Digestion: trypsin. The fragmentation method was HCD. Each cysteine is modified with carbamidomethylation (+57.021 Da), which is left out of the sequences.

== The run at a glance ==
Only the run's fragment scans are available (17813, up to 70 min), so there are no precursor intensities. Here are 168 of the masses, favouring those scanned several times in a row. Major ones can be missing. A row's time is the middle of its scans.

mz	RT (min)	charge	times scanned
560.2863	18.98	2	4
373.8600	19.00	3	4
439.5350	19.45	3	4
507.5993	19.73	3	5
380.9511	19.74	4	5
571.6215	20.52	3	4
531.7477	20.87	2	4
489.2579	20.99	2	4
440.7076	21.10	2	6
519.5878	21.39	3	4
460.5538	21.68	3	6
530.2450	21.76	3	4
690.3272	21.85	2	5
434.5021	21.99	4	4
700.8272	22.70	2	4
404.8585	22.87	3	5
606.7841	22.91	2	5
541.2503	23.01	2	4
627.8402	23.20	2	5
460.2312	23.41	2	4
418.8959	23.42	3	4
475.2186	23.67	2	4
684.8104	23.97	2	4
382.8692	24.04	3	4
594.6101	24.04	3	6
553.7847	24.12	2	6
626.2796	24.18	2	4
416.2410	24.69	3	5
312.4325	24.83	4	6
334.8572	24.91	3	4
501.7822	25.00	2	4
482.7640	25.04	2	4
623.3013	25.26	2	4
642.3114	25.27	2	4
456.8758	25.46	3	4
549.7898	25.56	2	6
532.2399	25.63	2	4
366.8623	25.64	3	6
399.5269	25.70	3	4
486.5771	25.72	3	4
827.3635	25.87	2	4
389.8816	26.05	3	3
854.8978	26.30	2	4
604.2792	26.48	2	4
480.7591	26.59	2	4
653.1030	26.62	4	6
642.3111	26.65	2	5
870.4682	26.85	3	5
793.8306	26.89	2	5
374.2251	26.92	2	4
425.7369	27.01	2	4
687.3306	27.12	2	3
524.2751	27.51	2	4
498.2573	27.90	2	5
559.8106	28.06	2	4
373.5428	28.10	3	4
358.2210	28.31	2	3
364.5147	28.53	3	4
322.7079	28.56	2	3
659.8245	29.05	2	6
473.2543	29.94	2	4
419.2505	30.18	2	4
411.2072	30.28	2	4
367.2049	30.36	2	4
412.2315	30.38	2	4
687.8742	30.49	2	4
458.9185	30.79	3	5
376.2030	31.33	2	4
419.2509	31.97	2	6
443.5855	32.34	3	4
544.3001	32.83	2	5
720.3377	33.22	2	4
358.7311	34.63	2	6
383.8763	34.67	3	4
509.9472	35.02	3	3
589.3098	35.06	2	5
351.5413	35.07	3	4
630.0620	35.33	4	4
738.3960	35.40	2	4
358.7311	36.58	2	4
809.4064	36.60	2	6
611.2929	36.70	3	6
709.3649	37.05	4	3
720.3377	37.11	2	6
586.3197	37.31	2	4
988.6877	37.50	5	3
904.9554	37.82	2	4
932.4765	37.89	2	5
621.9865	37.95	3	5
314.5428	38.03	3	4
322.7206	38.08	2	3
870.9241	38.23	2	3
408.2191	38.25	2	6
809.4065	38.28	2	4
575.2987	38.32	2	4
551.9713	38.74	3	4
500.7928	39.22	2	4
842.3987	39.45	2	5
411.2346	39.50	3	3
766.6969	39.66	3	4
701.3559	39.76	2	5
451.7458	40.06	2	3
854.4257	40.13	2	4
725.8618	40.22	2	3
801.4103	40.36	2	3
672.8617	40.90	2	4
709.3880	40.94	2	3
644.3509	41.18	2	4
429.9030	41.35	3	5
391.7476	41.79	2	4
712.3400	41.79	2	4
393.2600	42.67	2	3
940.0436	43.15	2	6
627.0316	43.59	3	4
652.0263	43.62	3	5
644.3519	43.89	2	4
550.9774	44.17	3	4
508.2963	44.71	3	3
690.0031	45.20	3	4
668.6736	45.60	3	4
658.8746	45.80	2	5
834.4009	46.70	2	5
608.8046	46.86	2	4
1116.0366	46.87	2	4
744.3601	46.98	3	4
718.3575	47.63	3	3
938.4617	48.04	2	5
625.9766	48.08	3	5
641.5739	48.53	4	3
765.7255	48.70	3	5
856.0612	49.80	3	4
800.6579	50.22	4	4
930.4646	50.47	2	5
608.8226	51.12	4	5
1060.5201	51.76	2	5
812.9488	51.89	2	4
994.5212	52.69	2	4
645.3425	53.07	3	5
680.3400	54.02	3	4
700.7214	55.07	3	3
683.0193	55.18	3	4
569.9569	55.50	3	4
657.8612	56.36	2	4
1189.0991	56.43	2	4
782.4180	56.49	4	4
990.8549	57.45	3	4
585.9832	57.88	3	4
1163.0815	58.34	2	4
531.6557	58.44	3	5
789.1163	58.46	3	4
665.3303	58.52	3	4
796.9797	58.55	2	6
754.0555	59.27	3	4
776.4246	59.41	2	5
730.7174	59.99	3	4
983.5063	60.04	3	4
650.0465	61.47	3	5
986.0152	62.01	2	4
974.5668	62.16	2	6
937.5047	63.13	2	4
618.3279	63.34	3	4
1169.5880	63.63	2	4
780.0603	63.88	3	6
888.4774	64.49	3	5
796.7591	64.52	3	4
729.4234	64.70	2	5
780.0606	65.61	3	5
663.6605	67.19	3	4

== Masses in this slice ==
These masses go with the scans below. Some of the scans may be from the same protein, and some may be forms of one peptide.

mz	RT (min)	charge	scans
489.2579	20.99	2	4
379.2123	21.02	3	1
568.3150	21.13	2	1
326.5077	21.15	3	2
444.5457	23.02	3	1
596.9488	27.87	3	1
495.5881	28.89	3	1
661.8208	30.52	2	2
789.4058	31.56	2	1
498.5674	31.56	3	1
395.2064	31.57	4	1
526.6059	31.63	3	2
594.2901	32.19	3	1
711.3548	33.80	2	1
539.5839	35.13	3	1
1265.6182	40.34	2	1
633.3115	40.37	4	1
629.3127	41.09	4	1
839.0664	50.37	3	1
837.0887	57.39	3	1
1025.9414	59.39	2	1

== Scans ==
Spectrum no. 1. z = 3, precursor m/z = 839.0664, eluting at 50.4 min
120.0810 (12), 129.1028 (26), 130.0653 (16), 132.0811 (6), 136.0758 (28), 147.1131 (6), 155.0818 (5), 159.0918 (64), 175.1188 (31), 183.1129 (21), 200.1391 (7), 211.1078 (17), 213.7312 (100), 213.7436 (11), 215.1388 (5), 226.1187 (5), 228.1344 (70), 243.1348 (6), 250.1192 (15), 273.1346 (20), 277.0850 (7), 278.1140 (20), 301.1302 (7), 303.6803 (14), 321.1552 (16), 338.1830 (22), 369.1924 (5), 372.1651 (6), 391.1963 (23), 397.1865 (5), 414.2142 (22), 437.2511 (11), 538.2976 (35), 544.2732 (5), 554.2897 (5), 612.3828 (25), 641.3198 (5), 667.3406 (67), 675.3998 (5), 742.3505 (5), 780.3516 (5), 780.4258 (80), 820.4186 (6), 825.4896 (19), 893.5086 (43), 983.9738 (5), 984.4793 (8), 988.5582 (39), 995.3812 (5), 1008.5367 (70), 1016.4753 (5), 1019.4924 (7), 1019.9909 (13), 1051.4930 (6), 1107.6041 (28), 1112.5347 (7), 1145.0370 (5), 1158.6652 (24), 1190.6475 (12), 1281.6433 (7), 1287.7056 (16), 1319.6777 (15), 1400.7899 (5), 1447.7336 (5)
Possible identities:
#1 INWAM(ox)EDKQEM(ox)VDIIETVYR [very high]
From: Thioredoxin-like protein 4A (TXNL4A, P83876, Homo sapiens)
Assigned peaks: y1 +R at 175.1188, y2 +Y at 338.1830, y3 +V at 437.2511, y4 +T at 538.2976, y5 +E at 667.3406, y6 +I at 780.4258, y7 +I at 893.5086, y8 +D at 1008.5367, y9 +V at 1107.6041, y13^2 at 820.4186, y17^2 at 1051.4930, b2 +IN at 228.1344, b3 +W at 414.2142, y2-17 at 321.1552, y10-64 at 1190.6475, y11-64 at 1319.6777, y12-64 at 1447.7336, y17-64^2 at 1019.4924, b2-17 at 211.1078, b3-17 at 397.1865, a2 at 200.1391, internal-IE-28 at 215.1388, internal-IE at 243.1348, internal-NW-28 at 273.1346, internal-M(ox)E at 277.0850, internal-NW at 301.1302, internal-NWA at 372.1651, Y immonium at 136.0758, W immonium at 159.0918, y17-64^2+i at 1019.9909
Further peaks fit a co-eluting peptide: NYLEGIYNVPVAAVR (2+), giving b2 at 278.1140, b3 at 391.1963, y6 at 612.3828, y8 at 825.4896, y9 at 988.5582, y11 at 1158.6652, y12 at 1287.7056, y13 at 1400.7899

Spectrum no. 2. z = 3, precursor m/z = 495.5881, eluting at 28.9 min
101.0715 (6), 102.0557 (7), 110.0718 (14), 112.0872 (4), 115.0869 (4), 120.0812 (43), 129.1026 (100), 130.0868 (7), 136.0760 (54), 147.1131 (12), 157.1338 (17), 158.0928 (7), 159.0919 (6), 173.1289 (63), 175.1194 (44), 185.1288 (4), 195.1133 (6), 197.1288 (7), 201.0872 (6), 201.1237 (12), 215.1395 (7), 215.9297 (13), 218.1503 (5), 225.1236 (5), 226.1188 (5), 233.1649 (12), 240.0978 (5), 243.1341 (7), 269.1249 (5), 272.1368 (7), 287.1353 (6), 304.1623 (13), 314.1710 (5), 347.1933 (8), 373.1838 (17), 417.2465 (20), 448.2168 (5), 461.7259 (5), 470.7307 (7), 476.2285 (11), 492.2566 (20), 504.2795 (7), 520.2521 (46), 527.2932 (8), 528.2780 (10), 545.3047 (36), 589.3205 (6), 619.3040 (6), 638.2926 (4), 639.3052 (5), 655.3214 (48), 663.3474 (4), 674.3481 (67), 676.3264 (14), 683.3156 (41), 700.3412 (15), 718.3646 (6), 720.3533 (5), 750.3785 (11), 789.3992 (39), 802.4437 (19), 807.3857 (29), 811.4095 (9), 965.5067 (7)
Possible identities:
#1 RDTFYKEQLER [very high]
From: MICOS complex subunit MIC25 (CHCHD6, Q9BRQ6, Homo sapiens)
Assigned peaks: y1 +R at 175.1194, y2 +E at 304.1623, y3 +L at 417.2465, y4 +Q at 545.3047, y5 +E at 674.3481, y6 +K at 802.4437, y7 +Y at 965.5067, b2 +RD at 272.1368, b3 +T at 373.1838, b4 +F at 520.2521, b5 +Y at 683.3156, b6 +K at 811.4095, b7^2 +E at 470.7307, y1-17 at 158.0928, y2-17 at 287.1353, y4-18 at 527.2932, y4-17 at 528.2780, b7-18^2 at 461.7259, a4 at 492.2566, a5 at 655.3214, internal-LE-28 at 215.1395, internal-LE-18 at 225.1236, internal-LE at 243.1341, Q immonium at 101.0715, E immonium at 102.0557, R-17 immonium at 112.0872, F immonium at 120.0812, Y immonium at 136.0760

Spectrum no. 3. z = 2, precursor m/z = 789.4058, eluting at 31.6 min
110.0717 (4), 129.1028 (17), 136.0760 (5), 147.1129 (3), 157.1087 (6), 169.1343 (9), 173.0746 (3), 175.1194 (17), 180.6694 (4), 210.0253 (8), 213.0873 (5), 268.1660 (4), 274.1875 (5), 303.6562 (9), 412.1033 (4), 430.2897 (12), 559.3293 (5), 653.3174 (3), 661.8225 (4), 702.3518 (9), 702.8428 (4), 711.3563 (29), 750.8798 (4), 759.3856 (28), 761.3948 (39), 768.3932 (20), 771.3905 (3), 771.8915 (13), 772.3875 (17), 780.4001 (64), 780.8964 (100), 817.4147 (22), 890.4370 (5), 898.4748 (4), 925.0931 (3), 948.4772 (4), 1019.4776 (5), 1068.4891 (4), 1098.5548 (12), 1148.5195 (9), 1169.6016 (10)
Possible identities:
#1 RVSFGVDEEERVR [very high]
From: MICOS complex subunit MIC25 (CHCHD6, Q9BRQ6, Homo sapiens)
Assigned peaks: y1 +R at 175.1194, y2 +V at 274.1875, y3 +R at 430.2897, y4 +E at 559.3293, y6 +EE at 817.4147, y11^2 at 661.8225, y12^2 +V at 711.3563, b7 at 761.3948, b8 +E at 890.4370, b9 +E at 1019.4776, b10 +E at 1148.5195, b12^2 +RV at 702.3518, y1-18 at 157.1087, y11-17^2 at 653.3174, y12-17^2 at 702.8428, p-18^2 at 780.4001, p-17^2 at 780.8964

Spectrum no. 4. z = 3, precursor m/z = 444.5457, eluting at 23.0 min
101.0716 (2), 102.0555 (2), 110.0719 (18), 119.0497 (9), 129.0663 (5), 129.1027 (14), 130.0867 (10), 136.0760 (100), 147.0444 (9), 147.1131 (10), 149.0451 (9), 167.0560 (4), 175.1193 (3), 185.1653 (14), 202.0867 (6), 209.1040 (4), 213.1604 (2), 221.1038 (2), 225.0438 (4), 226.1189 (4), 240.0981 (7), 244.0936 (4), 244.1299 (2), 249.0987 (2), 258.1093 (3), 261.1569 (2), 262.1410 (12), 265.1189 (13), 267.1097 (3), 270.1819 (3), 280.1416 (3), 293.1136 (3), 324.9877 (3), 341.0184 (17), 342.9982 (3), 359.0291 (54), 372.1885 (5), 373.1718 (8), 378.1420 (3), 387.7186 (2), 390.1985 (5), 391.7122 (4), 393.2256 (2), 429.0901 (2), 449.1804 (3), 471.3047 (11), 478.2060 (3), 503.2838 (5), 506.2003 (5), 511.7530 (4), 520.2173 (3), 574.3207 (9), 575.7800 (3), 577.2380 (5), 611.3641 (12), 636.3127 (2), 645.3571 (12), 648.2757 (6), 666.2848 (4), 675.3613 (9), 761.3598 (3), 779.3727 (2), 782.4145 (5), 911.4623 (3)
Possible identities:
#1 YEQEHAAIQDK [very high]
From: MICOS complex subunit MIC25 (CHCHD6, Q9BRQ6, Homo sapiens)
Assigned peaks: y1 +K at 147.1131, y2 +D at 262.1410, y3 +Q at 390.1985, y4 +I at 503.2838, y5 +A at 574.3207, y6 +A at 645.3571, y7 +H at 782.4145, y7^2 at 391.7122, y8 +E at 911.4623, b2 +YE at 293.1136, y1-18 at 129.1027, y1-17 at 130.0867, y2-18 at 244.1299, y3-18 at 372.1885, y3-17 at 373.1718, y9-17^2 at 511.7530, y10-18^2 at 575.7800, a2 at 265.1189, internal-HA at 209.1040, internal-EQ-18 at 240.0981, internal-QD at 244.0936, internal-EH-18 at 249.0987, internal-EQ at 258.1093, internal-EH at 267.1097, internal-HAA at 280.1416, internal-HAAI at 393.2256, Q immonium at 101.0716, E immonium at 102.0555, H immonium at 110.0719, Y immonium at 136.0760

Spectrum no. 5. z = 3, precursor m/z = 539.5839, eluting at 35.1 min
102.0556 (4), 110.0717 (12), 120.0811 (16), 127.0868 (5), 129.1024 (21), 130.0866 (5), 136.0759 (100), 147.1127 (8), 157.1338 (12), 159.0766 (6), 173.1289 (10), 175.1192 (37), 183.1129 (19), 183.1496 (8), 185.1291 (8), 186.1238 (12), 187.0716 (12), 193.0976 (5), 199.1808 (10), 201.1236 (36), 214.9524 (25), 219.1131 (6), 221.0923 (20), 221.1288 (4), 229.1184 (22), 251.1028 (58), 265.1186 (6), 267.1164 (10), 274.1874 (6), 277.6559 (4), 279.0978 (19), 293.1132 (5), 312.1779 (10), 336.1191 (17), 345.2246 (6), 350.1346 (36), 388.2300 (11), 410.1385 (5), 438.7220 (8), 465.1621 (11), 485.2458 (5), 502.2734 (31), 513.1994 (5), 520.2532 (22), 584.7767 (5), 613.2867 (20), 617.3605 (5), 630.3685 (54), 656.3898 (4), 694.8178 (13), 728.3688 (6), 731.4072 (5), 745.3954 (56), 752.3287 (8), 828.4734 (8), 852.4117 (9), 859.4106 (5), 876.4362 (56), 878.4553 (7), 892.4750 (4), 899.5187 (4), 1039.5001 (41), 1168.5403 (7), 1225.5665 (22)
Possible identities:
#1 IDYGEYMDKNNVR [very high]
From: Single-stranded DNA-binding protein, mitochondrial (SSBP1, Q04837, Homo sapiens)
Assigned peaks: y1 +R at 175.1192, y2 +V at 274.1874, y3 +N at 388.2300, y4 +N at 502.2734, y5 +K at 630.3685, y6 +D at 745.3954, y7 +M at 876.4362, y7^2 at 438.7220, y8 +Y at 1039.5001, y8^2 at 520.2532, y9 +E at 1168.5403, y9^2 at 584.7767, y10 +G at 1225.5665, y10^2 at 613.2867, y11^2 +Y at 694.8178, y12^2 +D at 752.3287, b2 +ID at 229.1184, y4-17 at 485.2458, y6-17 at 728.3688, y7-17 at 859.4106, a2 at 201.1236, internal-GE-28 at 159.0766, internal-GE at 187.0716, internal-YG-28 at 193.0976, internal-YG at 221.0923, internal-DY-28 at 251.1028, internal-EY-28 at 265.1186, internal-DY at 279.0978, internal-EY at 293.1132, internal-DYG at 336.1191, internal-YGE at 350.1346, internal-YMD at 410.1385, internal-DYGE at 465.1621, internal-YGEY at 513.1994, E immonium at 102.0556, Y immonium at 136.0759

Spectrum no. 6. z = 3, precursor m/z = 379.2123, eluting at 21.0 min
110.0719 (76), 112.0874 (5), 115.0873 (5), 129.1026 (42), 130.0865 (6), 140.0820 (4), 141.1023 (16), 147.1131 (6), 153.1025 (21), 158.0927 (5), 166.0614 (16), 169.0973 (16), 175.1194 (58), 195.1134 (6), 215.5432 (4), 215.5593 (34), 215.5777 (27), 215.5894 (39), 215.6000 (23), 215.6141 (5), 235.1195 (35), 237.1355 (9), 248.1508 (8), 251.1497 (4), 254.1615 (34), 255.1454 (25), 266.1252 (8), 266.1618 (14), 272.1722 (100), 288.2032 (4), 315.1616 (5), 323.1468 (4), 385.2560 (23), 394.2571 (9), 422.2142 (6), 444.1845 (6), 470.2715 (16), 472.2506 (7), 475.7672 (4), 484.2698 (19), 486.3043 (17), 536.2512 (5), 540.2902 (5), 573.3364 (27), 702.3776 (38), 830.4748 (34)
Possible identities:
#1 APHKESTLPR [very high]
From: MICOS complex subunit MIC25 (CHCHD6, Q9BRQ6, Homo sapiens)
Assigned peaks: y1 +R at 175.1194, y2 +P at 272.1722, y3 +L at 385.2560, y4 +T at 486.3043, y5 +S at 573.3364, y6 +E at 702.3776, y7 +K at 830.4748, y8^2 +H at 484.2698, b2 +AP at 169.0973, y1-17 at 158.0927, y2-18 at 254.1615, y2-17 at 255.1454, b9-18^2 at 472.2506, a2 at 141.1023, internal-PH at 235.1195, internal-HK at 266.1618, H immonium at 110.0719, R-17 immonium at 112.0874

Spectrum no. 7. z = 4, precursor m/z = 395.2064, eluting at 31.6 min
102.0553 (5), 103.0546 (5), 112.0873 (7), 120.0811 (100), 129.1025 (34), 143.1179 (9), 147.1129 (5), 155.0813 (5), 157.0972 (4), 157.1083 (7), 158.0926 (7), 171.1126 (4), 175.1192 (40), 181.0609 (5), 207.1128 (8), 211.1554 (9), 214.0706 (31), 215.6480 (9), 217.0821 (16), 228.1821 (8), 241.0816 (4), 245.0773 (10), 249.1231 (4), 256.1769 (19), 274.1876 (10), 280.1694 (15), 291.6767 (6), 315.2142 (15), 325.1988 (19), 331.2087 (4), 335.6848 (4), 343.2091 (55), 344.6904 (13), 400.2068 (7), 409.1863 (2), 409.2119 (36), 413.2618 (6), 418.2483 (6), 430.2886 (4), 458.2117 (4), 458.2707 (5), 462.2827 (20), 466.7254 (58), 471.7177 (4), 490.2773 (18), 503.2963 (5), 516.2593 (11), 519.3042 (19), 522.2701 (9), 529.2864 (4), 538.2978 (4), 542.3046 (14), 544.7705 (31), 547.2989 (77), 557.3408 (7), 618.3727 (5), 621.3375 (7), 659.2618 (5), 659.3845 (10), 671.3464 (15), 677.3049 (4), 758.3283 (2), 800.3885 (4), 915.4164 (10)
Same neutral mass as scan 3, at another charge and at about the same time. Recurring here: scan 3's y1, y2 and y3.
Possible identities:
#1 RVSFGVDEEERVR [very high]
From: MICOS complex subunit MIC25 (CHCHD6, Q9BRQ6, Homo sapiens)
Assigned peaks: y1 +R at 175.1192, y2 +V at 274.1876, y3 +R at 430.2886, y3^2 at 215.6480, y4^2 +E at 280.1694, y5^2 +E at 344.6904, y6^2 +E at 409.2119, y7^2 +D at 466.7254, y8^2 +V at 516.2593, y9^2 +G at 544.7705, b2 +RV at 256.1769, b3 +S at 343.2091, b4 +F at 490.2773, b5 +G at 547.2989, y1-18 at 157.1083, y1-17 at 158.0926, y3-17 at 413.2618, y4-17 at 542.3046, y5-17 at 671.3464, y5-18^2 at 335.6848, y6-17 at 800.3885, y6-18^2 at 400.2068, y7-17 at 915.4164, y7-17^2 at 458.2117, b2-17^2 at 120.0811, b3-18 at 325.1988, b5-18 at 529.2864, a2 at 228.1821, a3 at 315.2142, a4 at 462.2827, a5 at 519.3042, internal-GV-28 at 129.1025, internal-GV at 157.0972, internal-DE-28 at 217.0821, internal-DE at 245.0773, E immonium at 102.0553, R-17 immonium at 112.0873

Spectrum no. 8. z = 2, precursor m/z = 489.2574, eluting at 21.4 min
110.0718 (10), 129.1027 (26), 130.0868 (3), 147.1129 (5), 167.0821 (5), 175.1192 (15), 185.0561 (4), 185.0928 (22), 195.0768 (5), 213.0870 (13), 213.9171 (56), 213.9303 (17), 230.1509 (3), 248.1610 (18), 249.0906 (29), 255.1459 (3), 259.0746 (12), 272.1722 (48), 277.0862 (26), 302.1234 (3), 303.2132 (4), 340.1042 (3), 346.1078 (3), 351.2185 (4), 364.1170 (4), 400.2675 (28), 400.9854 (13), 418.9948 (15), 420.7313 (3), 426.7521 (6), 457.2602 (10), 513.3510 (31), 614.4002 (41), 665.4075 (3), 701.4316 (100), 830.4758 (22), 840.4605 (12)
Possible identities:
#1 M(ox)ESTIKPR [very high]
From: MICOS complex subunit MIC25 (CHCHD6, Q9BRQ6, Homo sapiens)
Assigned peaks: y1 +R at 175.1192, y2 +P at 272.1722, y3 +K at 400.2675, y4 +I at 513.3510, y5 +T at 614.4002, y6 +S at 701.4316, y6^2 at 351.2185, y7 +E at 830.4758, b2 +M(ox)E at 277.0862, b3 +S at 364.1170, y2-17 at 255.1459, b2-64 at 213.0870, b2-18 at 259.0746, b3-18 at 346.1078, a2 at 249.0906, p-64^2 at 457.2602

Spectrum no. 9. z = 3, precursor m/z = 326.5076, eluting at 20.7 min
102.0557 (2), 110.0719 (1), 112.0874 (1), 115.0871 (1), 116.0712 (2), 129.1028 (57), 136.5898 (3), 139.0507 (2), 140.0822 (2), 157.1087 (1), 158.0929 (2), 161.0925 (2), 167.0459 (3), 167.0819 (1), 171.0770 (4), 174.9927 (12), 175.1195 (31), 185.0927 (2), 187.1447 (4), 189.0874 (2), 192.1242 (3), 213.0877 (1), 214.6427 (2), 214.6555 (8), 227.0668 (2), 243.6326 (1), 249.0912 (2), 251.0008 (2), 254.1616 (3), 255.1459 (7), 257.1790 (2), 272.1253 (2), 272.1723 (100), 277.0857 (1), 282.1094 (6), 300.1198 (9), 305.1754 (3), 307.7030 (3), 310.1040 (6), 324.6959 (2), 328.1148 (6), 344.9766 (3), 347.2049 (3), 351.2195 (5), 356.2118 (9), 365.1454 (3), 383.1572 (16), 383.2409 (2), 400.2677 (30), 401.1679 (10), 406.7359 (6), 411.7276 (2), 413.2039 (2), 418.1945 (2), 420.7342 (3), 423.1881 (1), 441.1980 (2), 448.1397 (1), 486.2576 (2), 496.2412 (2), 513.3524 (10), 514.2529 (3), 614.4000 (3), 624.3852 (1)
Same neutral mass as scan 8, in a different charge state. Shared peaks include scan 8's b2, y1, y2, y3, y4, y5 and y6^2.
Possible identities:
#1 M(ox)ESTIKPR [very high]
From: MICOS complex subunit MIC25 (CHCHD6, Q9BRQ6, Homo sapiens)
Assigned peaks: y1 +R at 175.1195, y2 +P at 272.1723, y2^2 at 136.5898, y3 +K at 400.2677, y4 +I at 513.3524, y4^2 at 257.1790, y5 +T at 614.4000, y5^2 at 307.7030, y6^2 +S at 351.2195, b2 +M(ox)E at 277.0857, y1-18 at 157.1087, y1-17 at 158.0929, y2-18 at 254.1616, y2-17 at 255.1459, y3-17 at 383.2409, y3-17^2 at 192.1242, y7-18^2 at 406.7359, b2-64 at 213.0877, b3-64 at 300.1198, b4-64 at 401.1679, b5-64 at 514.2529, a2 at 249.0912, p-64^3 at 305.1754, internal-ST-28 at 161.0925, internal-ST-18 at 171.0770, internal-ST at 189.0874, E immonium at 102.0557, R-17 immonium at 112.0874

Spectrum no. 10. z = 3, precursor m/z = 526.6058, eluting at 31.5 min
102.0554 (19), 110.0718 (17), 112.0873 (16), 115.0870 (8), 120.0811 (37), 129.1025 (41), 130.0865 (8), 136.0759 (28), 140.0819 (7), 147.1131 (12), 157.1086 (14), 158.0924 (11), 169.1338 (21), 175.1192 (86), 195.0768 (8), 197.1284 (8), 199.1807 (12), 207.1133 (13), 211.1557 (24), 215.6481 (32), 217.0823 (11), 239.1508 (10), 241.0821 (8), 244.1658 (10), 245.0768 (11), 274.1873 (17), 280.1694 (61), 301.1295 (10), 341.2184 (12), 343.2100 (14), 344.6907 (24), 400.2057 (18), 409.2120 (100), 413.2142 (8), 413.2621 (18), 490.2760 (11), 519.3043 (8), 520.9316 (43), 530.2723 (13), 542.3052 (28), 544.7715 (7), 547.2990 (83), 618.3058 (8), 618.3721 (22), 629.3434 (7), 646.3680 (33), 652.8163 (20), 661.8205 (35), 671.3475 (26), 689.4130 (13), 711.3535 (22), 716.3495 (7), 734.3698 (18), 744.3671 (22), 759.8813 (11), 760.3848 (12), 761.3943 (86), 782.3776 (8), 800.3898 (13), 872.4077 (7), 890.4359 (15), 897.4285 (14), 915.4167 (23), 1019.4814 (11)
The same neutral mass as scan 7, at another charge and at about the same time. Recurring here: scan 7's b5, y1, y2, y3^2, y4^2, y5^2, y6^2 and y9^2.
Possible identities:
#1 RVSFGVDEEERVR [very high]
From: MICOS complex subunit MIC25 (CHCHD6, Q9BRQ6, Homo sapiens)
Assigned peaks: y1 +R at 175.1192, y2 +V at 274.1873, y3^2 +R at 215.6481, y4^2 +E at 280.1694, y5^2 +E at 344.6907, y6^2 +E at 409.2120, y9^2 +GVD at 544.7715, y10^2 +F at 618.3058, y11^2 +S at 661.8205, y12^2 +V at 711.3535, b3 +RVS at 343.2100, b4 +F at 490.2760, b5 +G at 547.2990, b6 +V at 646.3680, b7 +D at 761.3943, b8 +E at 890.4359, b9 +E at 1019.4814, b11^2 +ER at 652.8163, y1-18 at 157.1086, y1-17 at 158.0924, y3-17 at 413.2621, y4-17 at 542.3052, y5-17 at 671.3475, y6-17 at 800.3898, y6-18^2 at 400.2057, y7-17 at 915.4167, b2-17 at 239.1508, b2-17^2 at 120.0811, b5-17 at 530.2723, b6-17 at 629.3434, b7-17 at 744.3671, a5 at 519.3043, a6 at 618.3721, p-17^3 at 520.9316, internal-DE-28 at 217.0823, internal-DE at 245.0768, E immonium at 102.0554, R-17 immonium at 112.0873

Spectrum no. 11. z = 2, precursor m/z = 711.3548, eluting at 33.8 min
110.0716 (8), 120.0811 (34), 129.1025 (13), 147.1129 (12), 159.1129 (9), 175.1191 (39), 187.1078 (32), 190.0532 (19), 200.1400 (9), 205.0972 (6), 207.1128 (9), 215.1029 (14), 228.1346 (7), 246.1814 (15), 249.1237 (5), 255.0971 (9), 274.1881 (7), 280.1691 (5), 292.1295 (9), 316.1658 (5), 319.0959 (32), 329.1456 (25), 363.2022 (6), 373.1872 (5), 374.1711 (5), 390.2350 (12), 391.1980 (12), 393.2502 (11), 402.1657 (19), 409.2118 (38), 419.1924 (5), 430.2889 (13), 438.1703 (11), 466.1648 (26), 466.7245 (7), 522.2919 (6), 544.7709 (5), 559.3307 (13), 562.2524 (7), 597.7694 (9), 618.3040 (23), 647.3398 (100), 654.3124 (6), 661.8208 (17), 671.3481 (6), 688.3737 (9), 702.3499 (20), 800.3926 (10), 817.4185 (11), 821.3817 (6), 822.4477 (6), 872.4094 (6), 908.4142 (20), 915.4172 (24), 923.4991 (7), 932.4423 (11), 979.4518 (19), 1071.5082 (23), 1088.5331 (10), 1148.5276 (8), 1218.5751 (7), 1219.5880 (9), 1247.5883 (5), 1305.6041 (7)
Compared with scan 10, the neutral mass is about 156.10 Da lighter. Recurring here: scan 10's y1, y2, y6^2, y9^2, y10^2 and y11^2. Shifted by that mass: that scan's b3 to 187.1078 (b2 here), b5 to 391.1980 (b4 here).
Possible identities:
#1 VSFGVDEEERVR [very high]
From: MICOS complex subunit MIC25 (CHCHD6, Q9BRQ6, Homo sapiens)
Assigned peaks: y1 +R at 175.1191, y2 +V at 274.1881, y3 +R at 430.2889, y4 +E at 559.3307, y5 +E at 688.3737, y6 +E at 817.4185, y6^2 at 409.2118, y7 +D at 932.4423, y7^2 at 466.7245, y9 +GV at 1088.5331, y9^2 at 544.7709, y10^2 +F at 618.3040, y11^2 +S at 661.8208, b2 +VS at 187.1078, b4 +FG at 391.1980, b10 at 1148.5276, b11 +V at 1247.5883, y5-17 at 671.3481, y6-17 at 800.3926, y7-17 at 915.4172, y9-17 at 1071.5082, y10-17 at 1218.5751, y11-17 at 1305.6041, b3-18 at 316.1658, b4-18 at 373.1872, a2 at 159.1129, a4 at 363.2022, a11 at 1219.5880, p-18^2 at 702.3499, internal-FG at 205.0972, internal-VD at 215.1029, internal-SFG at 292.1295, internal-FGVD at 419.1924, F immonium at 120.0811

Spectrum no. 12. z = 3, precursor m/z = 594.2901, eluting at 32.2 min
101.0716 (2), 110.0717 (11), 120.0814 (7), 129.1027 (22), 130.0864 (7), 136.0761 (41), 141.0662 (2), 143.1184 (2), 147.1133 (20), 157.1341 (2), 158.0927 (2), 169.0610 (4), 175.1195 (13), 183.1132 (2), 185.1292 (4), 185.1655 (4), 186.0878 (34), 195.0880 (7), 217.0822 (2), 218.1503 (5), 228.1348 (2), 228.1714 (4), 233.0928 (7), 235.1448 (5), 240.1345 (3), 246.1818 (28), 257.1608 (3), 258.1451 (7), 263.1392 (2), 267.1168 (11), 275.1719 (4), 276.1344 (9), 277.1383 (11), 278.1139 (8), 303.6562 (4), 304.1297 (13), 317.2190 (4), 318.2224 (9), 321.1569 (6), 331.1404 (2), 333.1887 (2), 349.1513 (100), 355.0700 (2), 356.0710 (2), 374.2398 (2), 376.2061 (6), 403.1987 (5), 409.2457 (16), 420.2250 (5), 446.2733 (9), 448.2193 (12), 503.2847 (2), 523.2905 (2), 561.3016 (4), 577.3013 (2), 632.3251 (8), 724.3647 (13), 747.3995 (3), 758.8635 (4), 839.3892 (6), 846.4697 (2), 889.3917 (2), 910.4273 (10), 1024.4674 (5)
Possible identities: no peptide assigned
Part of the spectrum fits: YNADYDLSAR (2+), giving y1 at 175.1195, b2 at 278.1139, y3 at 333.1887, b3 at 349.1513, y4 at 446.2733, y5 at 561.3016, y6 at 724.3647, y7 at 839.3892, y8 at 910.4273, y9 at 1024.4674

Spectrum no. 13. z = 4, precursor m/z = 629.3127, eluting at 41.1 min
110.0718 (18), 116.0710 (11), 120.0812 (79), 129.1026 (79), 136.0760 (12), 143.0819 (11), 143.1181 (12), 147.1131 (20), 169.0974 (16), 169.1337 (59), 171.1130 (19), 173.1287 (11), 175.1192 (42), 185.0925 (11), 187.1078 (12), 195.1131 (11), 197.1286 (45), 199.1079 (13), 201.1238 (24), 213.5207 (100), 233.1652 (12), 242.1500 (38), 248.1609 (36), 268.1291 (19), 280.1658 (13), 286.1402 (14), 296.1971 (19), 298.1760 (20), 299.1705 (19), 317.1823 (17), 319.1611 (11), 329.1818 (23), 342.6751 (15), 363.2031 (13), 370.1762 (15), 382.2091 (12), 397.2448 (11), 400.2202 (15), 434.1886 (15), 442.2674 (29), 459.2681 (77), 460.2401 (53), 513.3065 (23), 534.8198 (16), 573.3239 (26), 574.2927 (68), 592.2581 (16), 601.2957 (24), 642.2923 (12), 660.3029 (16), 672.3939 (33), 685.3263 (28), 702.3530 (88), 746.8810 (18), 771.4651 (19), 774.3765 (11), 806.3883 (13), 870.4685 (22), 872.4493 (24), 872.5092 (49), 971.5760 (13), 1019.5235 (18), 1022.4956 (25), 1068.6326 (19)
Possible identities:
#1 MKEPSSPPPAPTSSTFGLQDGNLR [high]
From: MICOS complex subunit MIC25 (CHCHD6, Q9BRQ6, Homo sapiens)
Assigned peaks: y1 +R at 175.1192, y4 +GNL at 459.2681, y5 +D at 574.2927, y6 +Q at 702.3530, y8 +GL at 872.4493, y9 +F at 1019.5235, y14^2 at 746.8810, b6 at 660.3029, b10 at 1022.4956, y6-17 at 685.3263, y6-18^2 at 342.6751, b6-18 at 642.2923, b7-18^2 at 370.1762, internal-GLQ at 299.1705, internal-PPPA at 363.2031, F immonium at 120.0812
Further peaks fit a co-eluting peptide: STPVTVVLPDTK (2+), giving y1 at 147.1131, y2 at 248.1609, b3 at 286.1402, y4 at 460.2401, y5 at 573.3239, y6 at 672.3939, y7 at 771.4651, y8 at 872.5092, y9 at 971.5760, y10 at 1068.6326

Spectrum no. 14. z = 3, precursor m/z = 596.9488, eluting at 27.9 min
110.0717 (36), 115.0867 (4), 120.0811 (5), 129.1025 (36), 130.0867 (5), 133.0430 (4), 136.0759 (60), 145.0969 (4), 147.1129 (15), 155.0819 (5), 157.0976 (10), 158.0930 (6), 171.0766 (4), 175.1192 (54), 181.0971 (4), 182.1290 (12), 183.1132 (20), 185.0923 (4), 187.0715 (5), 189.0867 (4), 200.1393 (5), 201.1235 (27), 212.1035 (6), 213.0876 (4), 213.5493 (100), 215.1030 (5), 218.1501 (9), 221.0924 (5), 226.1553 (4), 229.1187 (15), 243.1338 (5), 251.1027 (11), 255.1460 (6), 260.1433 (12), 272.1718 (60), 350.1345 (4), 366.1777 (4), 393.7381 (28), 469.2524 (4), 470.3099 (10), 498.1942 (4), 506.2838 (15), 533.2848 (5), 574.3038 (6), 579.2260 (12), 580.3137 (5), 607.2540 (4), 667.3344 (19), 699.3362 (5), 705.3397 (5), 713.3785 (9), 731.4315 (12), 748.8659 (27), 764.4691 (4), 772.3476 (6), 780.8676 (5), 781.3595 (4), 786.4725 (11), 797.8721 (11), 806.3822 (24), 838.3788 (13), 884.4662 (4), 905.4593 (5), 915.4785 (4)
Against scan 5, this peptide measures about 172.09 Da heavier. Shared peaks include scan 5's b2 and y1. Moved by the same mass, divided by the ion's charge: that scan's y10^2 to 699.3362 (y11^2 here), y11^2 to 780.8676 (y12^2 here), y12^2 to 838.3788 (y13^2 here).
Possible identities:
#1 IDYGEYM(ox)DKNNVRR [high]
From: Single-stranded DNA-binding protein, mitochondrial (SSBP1, Q04837, Homo sapiens)
Assigned peaks: y1 +R at 175.1192, y6 at 786.4725, y6^2 at 393.7381, y11^2 at 699.3362, y12^2 +Y at 780.8676, y13^2 +D at 838.3788, b2 +ID at 229.1187, y1-17 at 158.0930, y7-17 at 884.4662, y11-64^2 at 667.3344, y12-64^2 at 748.8659, y12-17^2 at 772.3476, y13-64^2 at 806.3822, a2 at 201.1235, internal-YGE at 350.1345, Y immonium at 136.0759

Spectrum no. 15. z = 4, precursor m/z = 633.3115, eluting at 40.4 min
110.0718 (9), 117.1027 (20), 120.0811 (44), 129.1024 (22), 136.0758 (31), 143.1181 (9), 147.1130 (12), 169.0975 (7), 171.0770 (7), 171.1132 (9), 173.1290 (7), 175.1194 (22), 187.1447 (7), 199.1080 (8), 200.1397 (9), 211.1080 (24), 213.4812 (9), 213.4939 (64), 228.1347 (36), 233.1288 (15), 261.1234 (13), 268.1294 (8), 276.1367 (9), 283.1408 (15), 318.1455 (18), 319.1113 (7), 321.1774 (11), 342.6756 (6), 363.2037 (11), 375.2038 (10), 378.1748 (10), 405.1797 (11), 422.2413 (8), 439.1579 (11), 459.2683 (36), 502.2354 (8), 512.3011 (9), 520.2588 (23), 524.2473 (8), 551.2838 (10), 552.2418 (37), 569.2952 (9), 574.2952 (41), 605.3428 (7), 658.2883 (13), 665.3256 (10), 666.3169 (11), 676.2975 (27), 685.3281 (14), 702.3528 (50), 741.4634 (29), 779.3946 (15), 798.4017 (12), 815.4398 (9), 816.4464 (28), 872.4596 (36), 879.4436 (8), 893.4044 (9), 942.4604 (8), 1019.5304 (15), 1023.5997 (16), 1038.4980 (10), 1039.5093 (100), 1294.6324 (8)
Against scan 13, the neutral mass is about 16.00 Da heavier. Shared peaks include that scan's y1, y4, y5, y6, y8 and y9. Shifted by that mass: scan 13's b6 to 676.2975, b10 to 1038.4980.
Possible identities:
#1 M(ox)KEPSSPPPAPTSSTFGLQDGNLR [very high]
From: MICOS complex subunit MIC25 (CHCHD6, Q9BRQ6, Homo sapiens)
Assigned peaks: y1 +R at 175.1194, y4 +GNL at 459.2683, y5 +D at 574.2952, y6 +Q at 702.3528, y7 +L at 815.4398, y8 +G at 872.4596, y9 +F at 1019.5304, y12 +SST at 1294.6324, y17^2 at 879.4436, b2 +M(ox)K at 276.1367, b3 +E at 405.1797, b4 +P at 502.2354, b6 +SS at 676.2975, b10 at 1038.4980, y6-17 at 685.3281, y6-18^2 at 342.6756, y7-17 at 798.4017, b6-18 at 658.2883, b7-18^2 at 378.1748, internal-PPPA at 363.2037, internal-PPAPTS at 551.2838, F immonium at 120.0811

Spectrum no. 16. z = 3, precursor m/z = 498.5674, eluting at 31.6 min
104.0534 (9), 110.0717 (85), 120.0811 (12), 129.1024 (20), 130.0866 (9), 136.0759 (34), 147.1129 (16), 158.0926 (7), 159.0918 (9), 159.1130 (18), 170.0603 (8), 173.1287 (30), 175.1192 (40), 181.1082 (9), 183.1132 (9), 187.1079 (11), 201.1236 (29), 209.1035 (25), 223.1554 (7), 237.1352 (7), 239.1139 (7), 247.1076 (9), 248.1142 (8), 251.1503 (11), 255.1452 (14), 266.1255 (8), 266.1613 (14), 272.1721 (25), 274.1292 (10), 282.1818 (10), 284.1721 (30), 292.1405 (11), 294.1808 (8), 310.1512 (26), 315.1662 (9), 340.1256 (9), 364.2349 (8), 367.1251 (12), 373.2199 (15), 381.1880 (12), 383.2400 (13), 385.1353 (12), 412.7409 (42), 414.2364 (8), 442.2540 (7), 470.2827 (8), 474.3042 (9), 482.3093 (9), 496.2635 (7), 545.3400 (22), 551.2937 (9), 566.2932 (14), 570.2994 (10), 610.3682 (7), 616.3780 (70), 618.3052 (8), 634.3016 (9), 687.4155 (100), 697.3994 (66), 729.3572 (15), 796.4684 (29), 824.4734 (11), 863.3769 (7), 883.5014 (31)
Possible identities:
#1 LLHSDYM(ox)NMTPR [moderate]
#2 LLHSDYMNM(ox)TPR [very low]
From: T-cell-specific surface glycoprotein CD28 (CD28, P10747, Homo sapiens)
Assigned peaks (first sequence): y1 +R at 175.1192, y2 +P at 272.1721, y3 +T at 373.2199, y5 +NM at 618.3052, b3 +LLH at 364.2349, b5 +SD at 566.2932, b6 +Y at 729.3572, y1-17 at 158.0926, y2-17 at 255.1452, internal-HSD at 340.1256, M immonium at 104.0534, H immonium at 110.0717, Y immonium at 136.0759

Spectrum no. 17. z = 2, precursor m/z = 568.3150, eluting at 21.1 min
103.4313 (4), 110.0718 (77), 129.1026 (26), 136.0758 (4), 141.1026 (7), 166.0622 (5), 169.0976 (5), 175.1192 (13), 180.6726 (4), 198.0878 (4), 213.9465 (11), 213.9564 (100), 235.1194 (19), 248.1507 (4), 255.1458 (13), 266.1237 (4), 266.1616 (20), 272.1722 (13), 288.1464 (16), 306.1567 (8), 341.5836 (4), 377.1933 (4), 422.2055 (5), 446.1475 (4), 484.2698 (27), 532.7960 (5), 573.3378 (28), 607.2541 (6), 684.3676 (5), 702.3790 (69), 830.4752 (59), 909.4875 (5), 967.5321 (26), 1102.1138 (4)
The same neutral mass as scan 6, at another charge and at about the same time. Shared peaks include scan 6's b2, y1, y2, y5, y6, y7 and y8^2.
Possible identities:
#1 APHKESTLPR [very high]
From: MICOS complex subunit MIC25 (CHCHD6, Q9BRQ6, Homo sapiens)
Assigned peaks: y1 +R at 175.1192, y2 +P at 272.1722, y5 +STL at 573.3378, y6 +E at 702.3790, y7 +K at 830.4752, y8 +H at 967.5321, y8^2 at 484.2698, y9^2 +P at 532.7960, b2 +AP at 169.0976, b3 +H at 306.1567, y2-17 at 255.1458, y6-18 at 684.3676, b3-18 at 288.1464, a2 at 141.1026, internal-PH at 235.1194, internal-HK at 266.1616, H immonium at 110.0718

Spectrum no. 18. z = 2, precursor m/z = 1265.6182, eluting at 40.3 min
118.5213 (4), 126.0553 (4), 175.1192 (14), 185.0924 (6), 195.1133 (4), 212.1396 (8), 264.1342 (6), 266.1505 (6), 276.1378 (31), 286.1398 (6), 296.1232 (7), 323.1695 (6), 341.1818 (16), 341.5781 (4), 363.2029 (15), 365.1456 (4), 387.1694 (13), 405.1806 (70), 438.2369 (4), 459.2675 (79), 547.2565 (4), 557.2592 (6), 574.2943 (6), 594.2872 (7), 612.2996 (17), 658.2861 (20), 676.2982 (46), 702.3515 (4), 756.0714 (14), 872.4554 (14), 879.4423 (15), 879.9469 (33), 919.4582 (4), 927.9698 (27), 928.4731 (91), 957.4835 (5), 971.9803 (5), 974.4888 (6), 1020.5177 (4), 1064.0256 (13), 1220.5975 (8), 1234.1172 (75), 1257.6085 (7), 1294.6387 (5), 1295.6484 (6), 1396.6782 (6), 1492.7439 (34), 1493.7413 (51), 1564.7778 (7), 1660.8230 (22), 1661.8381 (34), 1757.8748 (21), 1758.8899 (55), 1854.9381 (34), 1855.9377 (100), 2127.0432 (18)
Same neutral mass as scan 15, at another charge and at about the same time. The peaks in common include scan 15's b6, y1, y4, y5, y6, y8, y12 and y17^2.
Possible identities:
#1 M(ox)KEPSSPPPAPTSSTFGLQDGNLR [very high]
From: MICOS complex subunit MIC25 (CHCHD6, Q9BRQ6, Homo sapiens)
Assigned peaks: y1 +R at 175.1192, y4 +GNL at 459.2675, y5 +D at 574.2943, y6 +Q at 702.3515, y8 +GL at 872.4554, y12 at 1294.6387, y14 +PT at 1492.7439, y16 +PA at 1660.8230, y17 +P at 1757.8748, y17^2 at 879.4423, y18 +P at 1854.9381, y18^2 at 927.9698, b2 +M(ox)K at 276.1378, b3 +E at 405.1806, b6 +PSS at 676.2982, y18-17^2 at 919.4582, b2-64 at 212.1396, b3-64 at 341.1818, b3-18 at 387.1694, b4-64 at 438.2369, b6-64 at 612.2996, b6-18 at 658.2861, b10-64 at 974.4888, internal-PS at 185.0924, internal-PP at 195.1133, internal-PPA at 266.1505, internal-PTS at 286.1398, internal-PPPA at 363.2029, y12+i at 1295.6484, y14+i at 1493.7413, y16+i at 1661.8381

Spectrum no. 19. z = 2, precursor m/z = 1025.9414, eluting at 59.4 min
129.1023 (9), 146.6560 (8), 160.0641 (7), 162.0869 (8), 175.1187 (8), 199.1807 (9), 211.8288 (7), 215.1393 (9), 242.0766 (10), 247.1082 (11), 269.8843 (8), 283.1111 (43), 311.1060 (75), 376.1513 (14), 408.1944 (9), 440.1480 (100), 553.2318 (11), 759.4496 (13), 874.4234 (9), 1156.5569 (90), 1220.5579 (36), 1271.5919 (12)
Possible identities:
#1 M(ox)YELYDPCTVM(ox)FFFR [high]
From: Thioredoxin-like protein 4A (TXNL4A, P83876, Homo sapiens)
Assigned peaks: y1 +R at 175.1187, y9 at 1220.5579, b2 +M(ox)Y at 311.1060, b3 +E at 440.1480, b4 +L at 553.2318, y9-64 at 1156.5569, y10-64 at 1271.5919, b2-64 at 247.1082, b3-64 at 376.1513, a2 at 283.1111

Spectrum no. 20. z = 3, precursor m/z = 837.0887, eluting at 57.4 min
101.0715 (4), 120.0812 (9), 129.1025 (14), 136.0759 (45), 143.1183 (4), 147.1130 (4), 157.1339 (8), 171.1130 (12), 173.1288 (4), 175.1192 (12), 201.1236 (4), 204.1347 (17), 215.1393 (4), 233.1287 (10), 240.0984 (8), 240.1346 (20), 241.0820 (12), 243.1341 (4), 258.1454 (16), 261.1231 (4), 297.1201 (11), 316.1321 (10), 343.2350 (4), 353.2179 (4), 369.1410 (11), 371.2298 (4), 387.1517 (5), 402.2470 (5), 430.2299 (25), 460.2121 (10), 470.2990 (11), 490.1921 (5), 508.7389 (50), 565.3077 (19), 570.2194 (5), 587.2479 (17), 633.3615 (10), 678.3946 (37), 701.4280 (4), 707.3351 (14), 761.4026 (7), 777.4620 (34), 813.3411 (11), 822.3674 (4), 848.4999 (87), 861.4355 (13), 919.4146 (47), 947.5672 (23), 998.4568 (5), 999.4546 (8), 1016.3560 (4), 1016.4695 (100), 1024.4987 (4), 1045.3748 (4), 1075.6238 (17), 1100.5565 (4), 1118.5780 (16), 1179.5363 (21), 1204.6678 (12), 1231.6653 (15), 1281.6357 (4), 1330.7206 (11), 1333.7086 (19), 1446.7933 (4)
Possible identities:
#1 LGSLVDEFKELVYPPDYNPEGK [very high]
From: X-ray repair cross-complementing protein 6 (XRCC6, P12956, Homo sapiens)
Assigned peaks: y1 +K at 147.1130, y2 +G at 204.1347, y4 +PE at 430.2299, y6 +YN at 707.3351, y7 +D at 822.3674, y8 +P at 919.4146, y8^2 at 460.2121, y9 +P at 1016.4695, y9^2 at 508.7389, y10 +Y at 1179.5363, b2 +LG at 171.1130, b3 +S at 258.1454, b4 +L at 371.2298, b5 +V at 470.2990, b8 +DEF at 861.4355, b10 +KE at 1118.5780, b11 +L at 1231.6653, b12 +V at 1330.7206, y1-18 at 129.1025, y9-18 at 998.4568, b3-18 at 240.1346, b4-18 at 353.2179, b10-18 at 1100.5565, a2 at 143.1183, a4 at 343.2350, internal-SL-28 at 173.1288, internal-SL at 201.1236, internal-EL-28 at 215.1393, internal-YP-28 at 233.1287, internal-EL at 243.1341, internal-YP at 261.1231, internal-PDYN at 490.1921, internal-PPDYN at 587.2479, F immonium at 120.0812, Y immonium at 136.0759

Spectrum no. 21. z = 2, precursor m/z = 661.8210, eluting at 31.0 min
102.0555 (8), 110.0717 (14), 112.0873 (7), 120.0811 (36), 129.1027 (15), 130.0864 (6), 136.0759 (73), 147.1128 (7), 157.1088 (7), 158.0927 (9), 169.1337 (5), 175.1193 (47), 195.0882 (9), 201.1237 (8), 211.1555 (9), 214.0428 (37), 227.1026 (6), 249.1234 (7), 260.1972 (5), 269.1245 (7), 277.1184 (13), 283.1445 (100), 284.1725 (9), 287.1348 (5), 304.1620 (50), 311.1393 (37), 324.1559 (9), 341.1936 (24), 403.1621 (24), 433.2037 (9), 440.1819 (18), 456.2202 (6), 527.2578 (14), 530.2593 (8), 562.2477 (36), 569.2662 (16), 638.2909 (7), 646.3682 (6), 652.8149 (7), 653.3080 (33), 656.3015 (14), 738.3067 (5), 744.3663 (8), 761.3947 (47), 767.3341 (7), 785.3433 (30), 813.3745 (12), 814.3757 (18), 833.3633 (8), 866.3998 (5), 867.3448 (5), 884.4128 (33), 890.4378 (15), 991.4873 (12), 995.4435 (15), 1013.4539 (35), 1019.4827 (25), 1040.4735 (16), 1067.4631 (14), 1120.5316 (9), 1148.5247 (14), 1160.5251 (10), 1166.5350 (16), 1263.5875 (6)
Relative to scan 10, this peptide measures about 255.17 Da lighter. The peaks in common include scan 10's b6, b7, b8, b9 and y1.
Possible identities:
#1 RVSFGVDEEER [very high]
From: MICOS complex subunit MIC25 (CHCHD6, Q9BRQ6, Homo sapiens)
Assigned peaks: y1 +R at 175.1193, y2 +E at 304.1620, y3 +E at 433.2037, y4 +E at 562.2477, y7 +GVD at 833.3633, y9 +SF at 1067.4631, y10 +V at 1166.5350, b6 at 646.3682, b7 +D at 761.3947, b8 +E at 890.4378, b9 +E at 1019.4827, b10 +E at 1148.5247, y1-18 at 157.1088, y1-17 at 158.0927, y2-17 at 287.1348, b7-17 at 744.3663, a9 at 991.4873, a10 at 1120.5316, p-18^2 at 652.8149, p-17^2 at 653.3080, E immonium at 102.0555, R-17 immonium at 112.0873, F immonium at 120.0811

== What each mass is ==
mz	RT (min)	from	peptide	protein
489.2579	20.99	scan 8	M(ox)ESTIKPR	CHCHD6
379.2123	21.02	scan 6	APHKESTLPR	CHCHD6
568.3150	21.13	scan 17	APHKESTLPR	CHCHD6
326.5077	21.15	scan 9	M(ox)ESTIKPR	CHCHD6
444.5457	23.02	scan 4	YEQEHAAIQDK	CHCHD6
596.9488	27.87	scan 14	IDYGEYM(ox)DKNNVRR	SSBP1
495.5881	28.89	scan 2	RDTFYKEQLER	CHCHD6
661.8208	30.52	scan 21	RVSFGVDEEER	CHCHD6
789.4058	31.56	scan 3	RVSFGVDEEERVR	CHCHD6
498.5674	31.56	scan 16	LLHSDYM(ox)NMTPR (site uncertain)	CD28
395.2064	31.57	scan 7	RVSFGVDEEERVR	CHCHD6
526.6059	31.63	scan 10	RVSFGVDEEERVR	CHCHD6
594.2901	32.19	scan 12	unassigned	-
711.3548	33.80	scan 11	VSFGVDEEERVR	CHCHD6
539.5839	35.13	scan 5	IDYGEYMDKNNVR	SSBP1
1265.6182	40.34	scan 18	M(ox)KEPSSPPPAPTSSTFGLQDGNLR	CHCHD6
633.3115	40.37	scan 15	M(ox)KEPSSPPPAPTSSTFGLQDGNLR	CHCHD6
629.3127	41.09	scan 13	MKEPSSPPPAPTSSTFGLQDGNLR	CHCHD6
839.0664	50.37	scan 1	INWAM(ox)EDKQEM(ox)VDIIETVYR	TXNL4A
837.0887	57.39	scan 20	LGSLVDEFKELVYPPDYNPEGK	XRCC6
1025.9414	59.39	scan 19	M(ox)YELYDPCTVM(ox)FFFR	TXNL4A

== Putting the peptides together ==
- Scans 1 and 19: 2 peptides of Thioredoxin-like protein 4A (TXNL4A, P83876, Homo sapiens). These scans cover residues 72-86 and 102-121 of its 142 residues.
- Scans 2, 3, 4, 6, 7, 8, 9, 10, 11, 13, 15, 17, 18 and 21: 8 peptides of MICOS complex subunit MIC25 (CHCHD6, Q9BRQ6, Homo sapiens). These scans cover residues 11-23, 38-71, 90-100, 151-161 and 184-191 of its 235 residues.
- Scans 5 and 14: 2 peptides of Single-stranded DNA-binding protein, mitochondrial (SSBP1, Q04837, Homo sapiens). These scans cover residues 114-127 of its 148 residues.